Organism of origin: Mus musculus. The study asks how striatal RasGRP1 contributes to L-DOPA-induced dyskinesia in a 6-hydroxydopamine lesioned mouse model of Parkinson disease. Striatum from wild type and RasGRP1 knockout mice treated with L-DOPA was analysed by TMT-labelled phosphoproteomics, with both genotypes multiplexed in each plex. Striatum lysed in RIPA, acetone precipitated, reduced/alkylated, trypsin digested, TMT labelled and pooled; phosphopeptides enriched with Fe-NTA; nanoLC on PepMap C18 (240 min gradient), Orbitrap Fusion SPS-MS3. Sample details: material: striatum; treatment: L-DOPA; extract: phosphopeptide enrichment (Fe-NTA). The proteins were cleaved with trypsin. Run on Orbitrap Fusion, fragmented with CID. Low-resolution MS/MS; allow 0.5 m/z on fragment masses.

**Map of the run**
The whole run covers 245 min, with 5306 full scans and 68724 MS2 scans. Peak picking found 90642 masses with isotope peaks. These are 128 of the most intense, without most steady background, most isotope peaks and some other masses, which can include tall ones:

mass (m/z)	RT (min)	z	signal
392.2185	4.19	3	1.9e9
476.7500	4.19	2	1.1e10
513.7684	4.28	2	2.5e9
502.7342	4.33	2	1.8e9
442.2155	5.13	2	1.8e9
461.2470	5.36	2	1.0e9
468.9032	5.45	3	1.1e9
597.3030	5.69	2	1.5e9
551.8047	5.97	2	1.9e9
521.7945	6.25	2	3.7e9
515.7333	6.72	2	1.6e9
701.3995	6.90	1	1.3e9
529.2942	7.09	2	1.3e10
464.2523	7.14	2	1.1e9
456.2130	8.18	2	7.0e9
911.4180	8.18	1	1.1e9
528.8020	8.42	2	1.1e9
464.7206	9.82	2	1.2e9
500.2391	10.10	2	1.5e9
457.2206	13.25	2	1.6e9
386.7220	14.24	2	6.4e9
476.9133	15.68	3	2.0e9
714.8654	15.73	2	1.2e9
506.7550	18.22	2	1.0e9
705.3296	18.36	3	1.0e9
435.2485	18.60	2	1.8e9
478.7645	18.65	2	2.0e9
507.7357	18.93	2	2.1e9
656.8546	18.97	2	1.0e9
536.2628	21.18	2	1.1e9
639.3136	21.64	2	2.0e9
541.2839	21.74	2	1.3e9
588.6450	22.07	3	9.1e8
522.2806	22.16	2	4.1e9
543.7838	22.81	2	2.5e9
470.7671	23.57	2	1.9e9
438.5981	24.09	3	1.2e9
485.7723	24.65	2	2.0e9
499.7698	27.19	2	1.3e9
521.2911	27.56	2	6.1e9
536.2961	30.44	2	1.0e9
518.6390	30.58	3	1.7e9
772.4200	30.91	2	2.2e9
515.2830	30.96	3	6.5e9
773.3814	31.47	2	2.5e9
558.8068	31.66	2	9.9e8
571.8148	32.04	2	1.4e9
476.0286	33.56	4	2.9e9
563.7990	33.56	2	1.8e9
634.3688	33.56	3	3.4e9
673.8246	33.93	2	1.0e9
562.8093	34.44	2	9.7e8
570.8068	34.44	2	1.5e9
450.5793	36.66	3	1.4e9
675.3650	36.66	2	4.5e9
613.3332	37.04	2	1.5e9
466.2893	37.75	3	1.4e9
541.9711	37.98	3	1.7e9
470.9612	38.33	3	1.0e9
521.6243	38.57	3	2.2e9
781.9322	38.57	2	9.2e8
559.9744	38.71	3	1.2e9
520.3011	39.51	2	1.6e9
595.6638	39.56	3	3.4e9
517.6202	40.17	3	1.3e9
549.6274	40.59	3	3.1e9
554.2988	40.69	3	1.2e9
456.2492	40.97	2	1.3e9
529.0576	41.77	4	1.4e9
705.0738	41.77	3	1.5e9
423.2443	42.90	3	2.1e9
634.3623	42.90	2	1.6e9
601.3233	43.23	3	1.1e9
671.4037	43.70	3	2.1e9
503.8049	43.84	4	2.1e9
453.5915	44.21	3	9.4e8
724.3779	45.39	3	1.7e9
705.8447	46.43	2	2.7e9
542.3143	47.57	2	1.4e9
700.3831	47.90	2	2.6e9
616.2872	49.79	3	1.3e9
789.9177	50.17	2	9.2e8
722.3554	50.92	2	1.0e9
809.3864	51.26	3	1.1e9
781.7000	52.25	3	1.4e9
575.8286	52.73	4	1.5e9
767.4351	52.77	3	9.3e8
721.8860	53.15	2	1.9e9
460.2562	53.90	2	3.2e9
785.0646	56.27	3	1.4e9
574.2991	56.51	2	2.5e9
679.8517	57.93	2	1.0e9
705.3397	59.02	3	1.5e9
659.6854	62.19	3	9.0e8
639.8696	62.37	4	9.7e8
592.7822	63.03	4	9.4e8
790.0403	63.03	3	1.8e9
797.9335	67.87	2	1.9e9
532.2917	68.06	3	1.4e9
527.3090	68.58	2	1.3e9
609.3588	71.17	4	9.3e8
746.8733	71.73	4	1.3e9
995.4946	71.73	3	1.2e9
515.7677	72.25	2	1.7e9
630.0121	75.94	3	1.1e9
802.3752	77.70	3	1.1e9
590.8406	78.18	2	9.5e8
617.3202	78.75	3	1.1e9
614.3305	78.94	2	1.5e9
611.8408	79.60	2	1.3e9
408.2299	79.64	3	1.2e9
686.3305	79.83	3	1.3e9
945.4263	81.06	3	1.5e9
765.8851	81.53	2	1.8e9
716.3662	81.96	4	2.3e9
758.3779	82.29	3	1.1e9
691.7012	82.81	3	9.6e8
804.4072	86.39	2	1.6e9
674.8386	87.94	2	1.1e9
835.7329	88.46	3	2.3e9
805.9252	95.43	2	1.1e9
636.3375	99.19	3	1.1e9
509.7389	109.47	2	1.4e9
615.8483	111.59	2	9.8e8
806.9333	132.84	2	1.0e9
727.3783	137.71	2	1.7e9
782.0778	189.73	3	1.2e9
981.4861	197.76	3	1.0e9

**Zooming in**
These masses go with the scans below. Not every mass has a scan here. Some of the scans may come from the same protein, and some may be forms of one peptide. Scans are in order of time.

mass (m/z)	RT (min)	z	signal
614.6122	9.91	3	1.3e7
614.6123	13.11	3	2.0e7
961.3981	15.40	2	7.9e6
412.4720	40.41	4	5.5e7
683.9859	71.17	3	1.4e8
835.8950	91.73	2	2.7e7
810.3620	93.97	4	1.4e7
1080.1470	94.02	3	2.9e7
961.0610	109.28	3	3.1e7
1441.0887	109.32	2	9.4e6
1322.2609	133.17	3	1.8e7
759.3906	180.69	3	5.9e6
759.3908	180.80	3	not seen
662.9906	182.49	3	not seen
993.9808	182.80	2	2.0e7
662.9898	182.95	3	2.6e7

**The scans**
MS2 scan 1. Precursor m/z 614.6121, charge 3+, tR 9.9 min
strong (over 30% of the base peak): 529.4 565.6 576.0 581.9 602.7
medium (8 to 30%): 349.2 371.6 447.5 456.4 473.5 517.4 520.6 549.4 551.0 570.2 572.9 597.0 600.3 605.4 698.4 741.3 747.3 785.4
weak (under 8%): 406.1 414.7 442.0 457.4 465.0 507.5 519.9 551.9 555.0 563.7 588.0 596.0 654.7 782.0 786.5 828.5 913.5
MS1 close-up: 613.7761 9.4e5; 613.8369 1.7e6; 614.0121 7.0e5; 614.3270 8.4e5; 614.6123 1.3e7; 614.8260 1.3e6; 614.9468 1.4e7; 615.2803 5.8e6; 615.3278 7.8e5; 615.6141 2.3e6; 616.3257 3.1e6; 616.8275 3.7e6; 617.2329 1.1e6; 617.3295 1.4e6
Assigned peaks: 349.2 is y3; 517.4 is y5; 698.4 is y6; 785.4 is y7; 913.5 is y8; 741.3 is b5; 371.6 is b5^2; 828.5 is b6; 529.4 is b8^2; 572.9 is b9^2; 747.3 is b12^2; 600.3 is y6-H3PO4; 456.4 is b7-H2O^2; 782.0 is b13-H2O^2; 581.9 is prec-H3PO4^3; 786.5 is y7+i
Call: [+229.1629]-HDTSASTQST[+79.9663]PASSR [80%] or [+229.1629]-HDTSASTQS[+79.9663]TPASSR [5%] or [+229.1629]-HDTSASTQSTPASS[+79.9663]R [5%]
From: Spectrin beta chain, non-erythrocytic 1 (Sptbn1, Q62261)

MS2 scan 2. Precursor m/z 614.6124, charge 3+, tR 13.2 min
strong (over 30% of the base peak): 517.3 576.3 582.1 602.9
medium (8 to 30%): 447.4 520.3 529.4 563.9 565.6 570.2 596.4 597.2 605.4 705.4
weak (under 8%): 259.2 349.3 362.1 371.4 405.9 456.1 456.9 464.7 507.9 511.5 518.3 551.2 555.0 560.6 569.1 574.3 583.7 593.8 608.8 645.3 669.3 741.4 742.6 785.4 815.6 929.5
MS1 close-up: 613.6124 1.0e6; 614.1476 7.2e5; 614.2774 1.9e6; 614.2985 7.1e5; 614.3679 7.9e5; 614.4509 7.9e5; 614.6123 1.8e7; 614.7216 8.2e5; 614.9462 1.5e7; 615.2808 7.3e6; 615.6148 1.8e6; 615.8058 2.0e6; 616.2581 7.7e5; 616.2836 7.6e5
Assigned peaks: 349.3 is y3; 517.3 is y5; 259.2 is y5^2; 705.4 is y7; 551.2 is y10^2; 741.4 is b5; 371.4 is b5^2; 405.9 is b6-H3PO4^2; 456.1 is b7-H3PO4^2; 520.3 is b8-H3PO4^2; 563.9 is b9-H3PO4^2; 785.4 is b14-H3PO4^2; 582.1 is prec-H3PO4^3; 518.3 is y5+i
Call: [+229.1629]-HDTSAS[+79.9663]TQSTPASSR [50%] or [+229.1629]-HDTSAST[+79.9663]QSTPASSR [30%] or [+229.1629]-HDTS[+79.9663]ASTQSTPASSR [5%]
From: Spectrin beta chain, non-erythrocytic 1 (Sptbn1, Q62261)

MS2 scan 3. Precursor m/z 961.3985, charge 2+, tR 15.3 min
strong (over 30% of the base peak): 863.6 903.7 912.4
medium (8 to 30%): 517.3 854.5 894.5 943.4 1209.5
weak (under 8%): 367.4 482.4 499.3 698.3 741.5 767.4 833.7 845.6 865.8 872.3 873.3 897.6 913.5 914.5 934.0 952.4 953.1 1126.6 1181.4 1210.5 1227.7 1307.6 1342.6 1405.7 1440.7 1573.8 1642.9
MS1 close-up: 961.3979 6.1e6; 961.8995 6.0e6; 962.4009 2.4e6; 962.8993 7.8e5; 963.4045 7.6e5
Assigned peaks: 517.3 is y5; 1440.7 is y13; 367.4 is b1; 482.4 is b2; 741.5 is b5; 1405.7 is b10; 1573.8 is b12; 767.4 is y7-H2O; 1342.6 is y13-H3PO4; 1126.6 is b9-H3PO4; 1307.6 is b10-H3PO4; 912.4 is prec-H3PO4^2; 952.4 is prec-H2O^2
Call: [+229.1629]-HDTSAS[+79.9663]TQST[+79.9663]PASSR [40%] or [+229.1629]-HDTSASTQS[+79.9663]T[+79.9663]PASSR [30%] or [+229.1629]-HDTSAST[+79.9663]QST[+79.9663]PASSR [25%]
From: Spectrin beta chain, non-erythrocytic 1 (Sptbn1, Q62261)

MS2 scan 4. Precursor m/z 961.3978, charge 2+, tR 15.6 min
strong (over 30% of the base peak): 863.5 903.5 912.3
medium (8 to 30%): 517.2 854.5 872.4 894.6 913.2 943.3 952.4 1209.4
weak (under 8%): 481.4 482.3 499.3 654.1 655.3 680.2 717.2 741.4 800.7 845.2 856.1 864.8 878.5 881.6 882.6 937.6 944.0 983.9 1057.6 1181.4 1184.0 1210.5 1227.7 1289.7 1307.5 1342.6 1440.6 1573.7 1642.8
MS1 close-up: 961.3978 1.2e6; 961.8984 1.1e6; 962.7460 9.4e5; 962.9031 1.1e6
Assigned peaks: 517.2 is y5; 482.3 is b2; 741.4 is b5; 1057.6 is b8; 499.3 is y5-H2O; 680.2 is y6-H2O; 1342.6 is y13-H3PO4; 1307.5 is b10-H3PO4; 1642.8 is b13-H2O; 912.3 is prec-H3PO4^2; 952.4 is prec-H2O^2
Call: [+229.1629]-HDTSASTQS[+79.9663]T[+79.9663]PASSR [50%] or [+229.1629]-HDTSAS[+79.9663]TQST[+79.9663]PASSR [10%] or [+229.1629]-HDTSASTQST[+79.9663]PAS[+79.9663]SR [10%] or [+229.1629]-HDTSASTQST[+79.9663]PASS[+79.9663]R [10%]
From: Spectrin beta chain, non-erythrocytic 1 (Sptbn1, Q62261), if the peptide is right

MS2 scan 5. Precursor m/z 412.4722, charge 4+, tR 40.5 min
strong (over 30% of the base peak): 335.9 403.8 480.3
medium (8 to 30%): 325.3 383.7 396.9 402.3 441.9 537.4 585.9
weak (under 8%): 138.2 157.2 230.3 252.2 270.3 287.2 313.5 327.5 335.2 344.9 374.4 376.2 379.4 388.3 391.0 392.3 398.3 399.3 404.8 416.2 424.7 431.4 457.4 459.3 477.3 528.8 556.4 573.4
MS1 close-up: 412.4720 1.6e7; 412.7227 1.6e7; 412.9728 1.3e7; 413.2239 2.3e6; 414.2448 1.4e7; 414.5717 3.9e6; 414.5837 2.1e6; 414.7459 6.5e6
Assigned peaks: 376.2 is y1; 344.9 is y4^2; 402.3 is y5^2; 480.3 is b6^2; 528.8 is b7^2; 585.9 is b8^2; 441.9 is y6-H2O^2; 325.3 is b4-H3PO4^2; 431.4 is b6-H3PO4^2
Call: [+229.1629]-RPPS[+79.9663]PDPNTK[+229.1629] [98%]
From: Spectrin beta chain, non-erythrocytic 1 (Sptbn1, Q62261)

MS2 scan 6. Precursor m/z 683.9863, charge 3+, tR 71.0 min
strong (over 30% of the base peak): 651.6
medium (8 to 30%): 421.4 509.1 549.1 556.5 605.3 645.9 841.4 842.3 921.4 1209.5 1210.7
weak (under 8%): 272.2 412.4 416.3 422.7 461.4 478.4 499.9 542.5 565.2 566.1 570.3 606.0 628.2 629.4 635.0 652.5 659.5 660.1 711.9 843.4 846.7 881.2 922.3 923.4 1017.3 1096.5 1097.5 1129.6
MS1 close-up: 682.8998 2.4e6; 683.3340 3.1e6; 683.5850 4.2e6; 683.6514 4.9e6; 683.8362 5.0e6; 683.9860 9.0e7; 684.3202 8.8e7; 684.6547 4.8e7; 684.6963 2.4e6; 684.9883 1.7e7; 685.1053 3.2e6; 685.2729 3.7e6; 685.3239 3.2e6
Assigned peaks: none made
Call: unassigned

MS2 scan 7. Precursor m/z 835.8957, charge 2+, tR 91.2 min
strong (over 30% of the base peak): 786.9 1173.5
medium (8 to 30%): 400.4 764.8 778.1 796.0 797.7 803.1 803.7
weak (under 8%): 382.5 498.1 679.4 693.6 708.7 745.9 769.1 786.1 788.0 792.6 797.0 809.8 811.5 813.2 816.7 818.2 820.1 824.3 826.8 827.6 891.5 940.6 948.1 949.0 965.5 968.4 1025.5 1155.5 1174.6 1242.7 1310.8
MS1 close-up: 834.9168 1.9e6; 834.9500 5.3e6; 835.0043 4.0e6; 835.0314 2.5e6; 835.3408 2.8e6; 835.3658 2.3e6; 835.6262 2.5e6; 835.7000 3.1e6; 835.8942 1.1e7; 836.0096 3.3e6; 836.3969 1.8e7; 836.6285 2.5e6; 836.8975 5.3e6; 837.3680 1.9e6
Assigned peaks: 1173.5 is y10; 498.1 is b2; 965.5 is b6; 1155.5 is y10-H2O; 1242.7 is y11-H3PO4; 400.4 is b2-H3PO4; 824.3 is a5; 786.9 is prec-H3PO4^2; 1174.6 is y10+i
Call: [+229.1629]-TS[+79.9663]PQELSEEVSR [85%]
From: E3 ubiquitin-protein ligase NEDD4-like (Nedd4l, Q8CFI0)

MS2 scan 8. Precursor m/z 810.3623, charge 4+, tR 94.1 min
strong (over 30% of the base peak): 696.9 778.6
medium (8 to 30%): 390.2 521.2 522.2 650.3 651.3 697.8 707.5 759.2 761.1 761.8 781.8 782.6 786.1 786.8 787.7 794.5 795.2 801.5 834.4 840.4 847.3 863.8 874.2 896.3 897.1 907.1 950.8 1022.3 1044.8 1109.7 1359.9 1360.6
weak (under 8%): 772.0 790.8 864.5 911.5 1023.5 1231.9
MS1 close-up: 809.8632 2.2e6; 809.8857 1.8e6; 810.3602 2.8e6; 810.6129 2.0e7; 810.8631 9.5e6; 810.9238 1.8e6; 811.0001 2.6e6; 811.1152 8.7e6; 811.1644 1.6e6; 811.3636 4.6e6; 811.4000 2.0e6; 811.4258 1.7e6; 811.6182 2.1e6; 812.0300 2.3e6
Assigned peaks: 390.2 is y3; 521.2 is y4; 650.3 is y5; 778.6 is y7; 1022.3 is y9; 696.9 is b9^2; 761.1 is b10^2; 847.3 is b12^2; 896.3 is b13^2; 1044.8 is b15^2; 1359.9 is b21^2; 782.6 is y14-H3PO4^2; 786.1 is prec-H3PO4^4; 651.3 is y5+i
Call: [+229.1629]-K[+229.1629]LSSNC[+57.0215]SGVEGDVT[+79.9663]DEDEGAEMSQR [85%] or [+229.1629]-K[+229.1629]LSSNC[+57.0215]S[+79.9663]GVEGDVTDEDEGAEMSQR [5%]
From: Inactive phospholipase C-like protein 2 (Plcl2, Q8K394)

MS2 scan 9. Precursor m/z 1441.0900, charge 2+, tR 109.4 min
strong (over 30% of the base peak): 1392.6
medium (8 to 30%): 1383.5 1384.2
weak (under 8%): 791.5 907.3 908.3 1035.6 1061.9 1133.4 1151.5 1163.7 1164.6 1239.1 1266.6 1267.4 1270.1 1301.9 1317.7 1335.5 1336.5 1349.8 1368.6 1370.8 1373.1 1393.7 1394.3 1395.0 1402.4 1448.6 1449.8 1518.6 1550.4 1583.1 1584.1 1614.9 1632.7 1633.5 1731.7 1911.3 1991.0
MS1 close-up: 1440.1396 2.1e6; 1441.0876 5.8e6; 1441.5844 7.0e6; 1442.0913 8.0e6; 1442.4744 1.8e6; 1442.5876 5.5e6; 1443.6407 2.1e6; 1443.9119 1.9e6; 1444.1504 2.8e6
Assigned peaks: 907.3 is y8; 1151.5 is y10; 1266.6 is y11; 791.5 is b5; 1163.7 is b9; 1335.5 is b11; 1133.4 is y10-H2O; 1448.6 is y13-H3PO4; 1317.7 is b11-H2O; 1632.7 is b14-H3PO4; 1164.6 is b9+i; 1449.8 is y13-H3PO4+i
Call: [+229.1629]-LSSNC[+57.0215]SGVEGDVT[+79.9663]DEDEGAEMSQR [85%]
From: Inactive phospholipase C-like protein 2 (Plcl2, Q8K394)

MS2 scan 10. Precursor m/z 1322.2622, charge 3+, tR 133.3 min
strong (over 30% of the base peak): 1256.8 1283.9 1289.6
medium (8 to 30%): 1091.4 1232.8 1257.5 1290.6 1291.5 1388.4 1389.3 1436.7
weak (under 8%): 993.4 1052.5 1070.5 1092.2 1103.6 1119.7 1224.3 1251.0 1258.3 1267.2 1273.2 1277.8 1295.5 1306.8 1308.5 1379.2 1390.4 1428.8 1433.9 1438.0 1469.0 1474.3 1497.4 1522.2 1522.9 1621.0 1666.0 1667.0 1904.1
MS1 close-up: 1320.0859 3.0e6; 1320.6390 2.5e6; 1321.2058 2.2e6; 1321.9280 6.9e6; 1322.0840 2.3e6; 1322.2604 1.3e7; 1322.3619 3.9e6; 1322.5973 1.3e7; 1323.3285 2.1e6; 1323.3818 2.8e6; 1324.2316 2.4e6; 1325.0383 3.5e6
Assigned peaks: 1091.4 is y10; 993.4 is y10-H3PO4; 1052.5 is b15-H3PO4^2; 1306.8 is b19-H2O^2; 1388.4 is b21-H3PO4^2; 1289.6 is prec-H3PO4^3; 1092.2 is y10+i
Call: [+229.1629]-VSEEAESQQWDT[+79.9663]SK[+229.1629]GDQVSQN[+0.9840]GLPAEQGS[+79.9663]PR as its M+1 isotope [55%]
From: Spectrin beta chain, non-erythrocytic 1 (Sptbn1, Q62261), if the peptide is right

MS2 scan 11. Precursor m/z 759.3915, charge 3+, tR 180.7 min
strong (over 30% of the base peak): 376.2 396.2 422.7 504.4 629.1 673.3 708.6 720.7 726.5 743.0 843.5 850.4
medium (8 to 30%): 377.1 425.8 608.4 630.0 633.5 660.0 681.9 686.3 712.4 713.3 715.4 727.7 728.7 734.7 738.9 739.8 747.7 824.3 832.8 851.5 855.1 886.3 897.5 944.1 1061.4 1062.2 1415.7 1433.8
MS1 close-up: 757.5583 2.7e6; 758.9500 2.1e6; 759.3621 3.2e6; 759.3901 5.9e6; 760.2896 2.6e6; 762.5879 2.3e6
Assigned peaks: 376.2 is y1; 504.4 is y3; 633.5 is y4; 843.5 is y6; 608.4 is y10^2; 708.6 is y12^2; 1061.4 is b7; 681.9 is b10^2; 1433.8 is b11; 897.5 is y7-NH3; 1415.7 is y12 or b11-H2O; 726.5 is prec-H3PO4^3; 377.1 is y1+i; 1062.2 is b7+i
Call: [+229.1629]-SLS[+79.9663]S[+79.9663]PTVTLSAPLEGAK[+229.1629] [40%] or [+229.1629]-SLSS[+79.9663]PT[+79.9663]VTLSAPLEGAK[+229.1629] [20%] or [+229.1629]-SLSS[+79.9663]PTVT[+79.9663]LSAPLEGAK[+229.1629] [10%] or [+229.1629]-S[+79.9663]LSS[+79.9663]PTVTLSAPLEGAK[+229.1629] [5%]
From: E3 ubiquitin-protein ligase NEDD4-like (Nedd4l, Q8CFI0), if the peptide is right

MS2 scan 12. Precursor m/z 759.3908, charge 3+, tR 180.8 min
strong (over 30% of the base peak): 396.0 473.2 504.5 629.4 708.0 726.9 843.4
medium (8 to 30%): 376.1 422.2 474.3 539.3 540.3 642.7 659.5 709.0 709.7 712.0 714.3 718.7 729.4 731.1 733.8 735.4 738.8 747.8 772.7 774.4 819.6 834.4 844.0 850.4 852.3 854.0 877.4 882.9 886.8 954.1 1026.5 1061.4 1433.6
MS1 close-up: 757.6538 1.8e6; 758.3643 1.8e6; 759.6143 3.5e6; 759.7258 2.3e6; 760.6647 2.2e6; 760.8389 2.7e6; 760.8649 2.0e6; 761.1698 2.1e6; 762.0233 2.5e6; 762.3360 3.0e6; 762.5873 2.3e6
Assigned peaks: 376.1 is y1; 504.5 is y3; 843.4 is y6; 422.2 is y6^2; 1433.6 is b11; 886.8 is b14^2; 729.4 is y5-NH3; 747.8 is y13-H3PO4^2; 726.9 is prec-H3PO4^3
Call: [+229.1629]-SLSS[+79.9663]PTVTLS[+79.9663]APLEGAK[+229.1629] [20%] or [+229.1629]-SLS[+79.9663]S[+79.9663]PTVTLSAPLEGAK[+229.1629] [15%] or [+229.1629]-SLSS[+79.9663]PTVT[+79.9663]LSAPLEGAK[+229.1629] [15%] or [+229.1629]-SLSS[+79.9663]PT[+79.9663]VTLSAPLEGAK[+229.1629] [10%]
From: E3 ubiquitin-protein ligase NEDD4-like (Nedd4l, Q8CFI0), if the peptide is right

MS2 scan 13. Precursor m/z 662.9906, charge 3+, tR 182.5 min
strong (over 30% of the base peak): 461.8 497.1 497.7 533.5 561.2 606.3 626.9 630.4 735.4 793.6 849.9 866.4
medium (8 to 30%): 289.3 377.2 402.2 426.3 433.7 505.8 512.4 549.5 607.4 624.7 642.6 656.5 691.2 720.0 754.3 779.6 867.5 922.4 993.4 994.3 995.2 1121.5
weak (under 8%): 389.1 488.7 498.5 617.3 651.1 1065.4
Assigned peaks: 289.3 is y2; 402.2 is y3; 549.5 is y4; 606.3 is y5; 735.4 is y6; 866.4 is y7; 433.7 is y7^2; 1065.4 is y9; 533.5 is y9^2; 617.3 is y11^2; 754.3 is b4; 922.4 is b6; 461.8 is b6^2; 993.4 is b7; 497.1 is b7^2; 1121.5 is b8; 561.2 is b8^2; 626.9 is b9^2; 691.2 is b10^2; 720.0 is b11^2; 793.6 is b12^2; 849.9 is b13^2; 512.4 is b8-H3PO4^2; 642.6 is b10-H3PO4^2; 426.3 is b2-H2O or b5^2; 630.4 is prec-H3PO4^3; 607.4 is y5+i; 867.5 is y7+i
Call: [+229.1629]-TLET[+79.9663]PAAQMEGFLNR [65%] or [+229.1629]-T[+79.9663]LETPAAQMEGFLNR [35%]
From: Spectrin beta chain, non-erythrocytic 1 (Sptbn1, Q62261)

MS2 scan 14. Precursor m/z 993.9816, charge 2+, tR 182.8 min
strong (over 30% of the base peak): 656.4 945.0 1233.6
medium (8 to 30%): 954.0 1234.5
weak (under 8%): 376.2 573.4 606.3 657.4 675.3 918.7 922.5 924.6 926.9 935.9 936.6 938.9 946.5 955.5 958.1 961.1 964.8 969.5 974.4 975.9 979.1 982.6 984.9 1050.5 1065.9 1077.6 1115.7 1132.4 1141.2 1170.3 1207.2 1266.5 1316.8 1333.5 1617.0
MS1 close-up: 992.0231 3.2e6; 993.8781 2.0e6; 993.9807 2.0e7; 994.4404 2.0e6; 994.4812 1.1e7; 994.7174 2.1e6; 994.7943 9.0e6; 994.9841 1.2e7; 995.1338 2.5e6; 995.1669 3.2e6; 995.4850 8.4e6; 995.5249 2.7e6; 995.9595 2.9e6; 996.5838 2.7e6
Assigned peaks: 606.3 is y5; 1233.6 is y11; 573.4 is b3; 922.5 is b6; 1316.8 is y12-H3PO4; 656.4 is b4-H3PO4; 945.0 is prec-H3PO4^2; 984.9 is prec-H2O^2; 657.4 is b4-H3PO4+i
Call: [+229.1629]-TLET[+79.9663]PAAQMEGFLNR [90%]
From: Spectrin beta chain, non-erythrocytic 1 (Sptbn1, Q62261)

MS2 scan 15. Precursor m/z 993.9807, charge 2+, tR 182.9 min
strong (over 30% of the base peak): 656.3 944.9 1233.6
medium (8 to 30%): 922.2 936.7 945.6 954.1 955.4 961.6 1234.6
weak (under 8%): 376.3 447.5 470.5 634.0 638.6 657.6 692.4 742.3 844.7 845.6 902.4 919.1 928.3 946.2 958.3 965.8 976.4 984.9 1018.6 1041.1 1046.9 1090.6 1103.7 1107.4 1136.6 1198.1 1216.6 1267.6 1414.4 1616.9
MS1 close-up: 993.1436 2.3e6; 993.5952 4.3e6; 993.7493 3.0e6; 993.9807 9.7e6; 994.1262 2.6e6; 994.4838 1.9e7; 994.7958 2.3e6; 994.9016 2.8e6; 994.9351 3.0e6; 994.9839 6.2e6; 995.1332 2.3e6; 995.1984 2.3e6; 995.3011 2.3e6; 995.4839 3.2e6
Assigned peaks: 1136.6 is y10; 1233.6 is y11; 1414.4 is y12; 922.2 is b6; 1216.6 is y11-NH3; 656.3 is b4-H3PO4; 1103.7 is b8-H2O; 944.9 is prec-H3PO4^2; 984.9 is prec-H2O^2
Call: [+229.1629]-TLET[+79.9663]PAAQMEGFLNR [85%]
From: Spectrin beta chain, non-erythrocytic 1 (Sptbn1, Q62261)

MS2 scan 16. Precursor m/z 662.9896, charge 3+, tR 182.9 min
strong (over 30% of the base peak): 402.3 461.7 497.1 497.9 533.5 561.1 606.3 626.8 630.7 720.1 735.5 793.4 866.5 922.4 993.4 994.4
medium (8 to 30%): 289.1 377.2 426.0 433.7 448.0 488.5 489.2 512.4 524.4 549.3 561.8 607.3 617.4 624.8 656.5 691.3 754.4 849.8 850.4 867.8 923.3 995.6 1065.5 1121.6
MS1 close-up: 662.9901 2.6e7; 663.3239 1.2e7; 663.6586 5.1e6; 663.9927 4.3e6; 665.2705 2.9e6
Assigned peaks: 289.1 is y2; 402.3 is y3; 549.3 is y4; 606.3 is y5; 735.5 is y6; 866.5 is y7; 433.7 is y7^2; 497.9 is y8^2; 1065.5 is y9; 533.5 is y9^2; 617.4 is y11^2; 754.4 is b4; 922.4 is b6; 993.4 is b7; 1121.6 is b8; 561.1 is b8^2; 626.8 is b9^2; 691.3 is b10^2; 720.1 is b11^2; 793.4 is b12^2; 849.8 is b13^2; 524.4 is y9-H2O^2; 512.4 is b8-H3PO4^2; 630.7 is prec-H3PO4^3; 607.3 is y5+i; 923.3 is b6+i
Call: [+229.1629]-TLET[+79.9663]PAAQMEGFLNR [65%] or [+229.1629]-T[+79.9663]LETPAAQMEGFLNR [35%]
From: Spectrin beta chain, non-erythrocytic 1 (Sptbn1, Q62261)

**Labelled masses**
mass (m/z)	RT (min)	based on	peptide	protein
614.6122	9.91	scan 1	[+229.1629]-HDTSASTQST[+79.9663]PASSR (site uncertain)	Sptbn1
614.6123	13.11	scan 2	[+229.1629]-HDTSAS[+79.9663]TQSTPASSR (site uncertain)	Sptbn1
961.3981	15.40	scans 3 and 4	[+229.1629]-HDTSASTQS[+79.9663]T[+79.9663]PASSR (only a guess)	Sptbn1, if the peptide is right
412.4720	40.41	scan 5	[+229.1629]-RPPS[+79.9663]PDPNTK[+229.1629]	Sptbn1
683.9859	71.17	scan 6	unlabelled	-
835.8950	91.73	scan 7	[+229.1629]-TS[+79.9663]PQELSEEVSR	Nedd4l
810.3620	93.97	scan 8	[+229.1629]-K[+229.1629]LSSNC[+57.0215]SGVEGDVT[+79.9663]DEDEGAEMSQR (site uncertain)	Plcl2
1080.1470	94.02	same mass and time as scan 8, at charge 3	[+229.1629]-K[+229.1629]LSSNC[+57.0215]SGVEGDVT[+79.9663]DEDEGAEMSQR (site uncertain)	Plcl2
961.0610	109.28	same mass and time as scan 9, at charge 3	[+229.1629]-LSSNC[+57.0215]SGVEGDVT[+79.9663]DEDEGAEMSQR	Plcl2
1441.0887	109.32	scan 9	[+229.1629]-LSSNC[+57.0215]SGVEGDVT[+79.9663]DEDEGAEMSQR	Plcl2
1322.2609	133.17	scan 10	[+229.1629]-VSEEAESQQWDT[+79.9663]SK[+229.1629]GDQVSQN[+0.9840]GLPAEQGS[+79.9663]PR as its M+1 isotope (uncertain)	Sptbn1, if the peptide is right
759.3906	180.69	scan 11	[+229.1629]-SLS[+79.9663]S[+79.9663]PTVTLSAPLEGAK[+229.1629] (only a guess)	Nedd4l, if the peptide is right
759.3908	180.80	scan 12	[+229.1629]-SLSS[+79.9663]PTVTLS[+79.9663]APLEGAK[+229.1629] (only a guess)	Nedd4l, if the peptide is right
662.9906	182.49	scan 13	[+229.1629]-TLET[+79.9663]PAAQMEGFLNR (site uncertain)	Sptbn1
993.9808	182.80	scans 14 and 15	[+229.1629]-TLET[+79.9663]PAAQMEGFLNR	Sptbn1
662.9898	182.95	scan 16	[+229.1629]-TLET[+79.9663]PAAQMEGFLNR (site uncertain)	Sptbn1

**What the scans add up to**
- Scans 1, 2, 3, 5, 13, 14, 15 and 16: 3 peptides of Spectrin beta chain, non-erythrocytic 1 (Sptbn1, Q62261). These scans cover residues 2099-2108, 2191-2205 and 2310-2324 of its 2363 residues. Scans 4 and 10 may belong here too.
- Scans 8 and 9: 2 peptides of Inactive phospholipase C-like protein 2 (Plcl2, Q8K394). These scans cover residues 572-596 of its 1128 residues.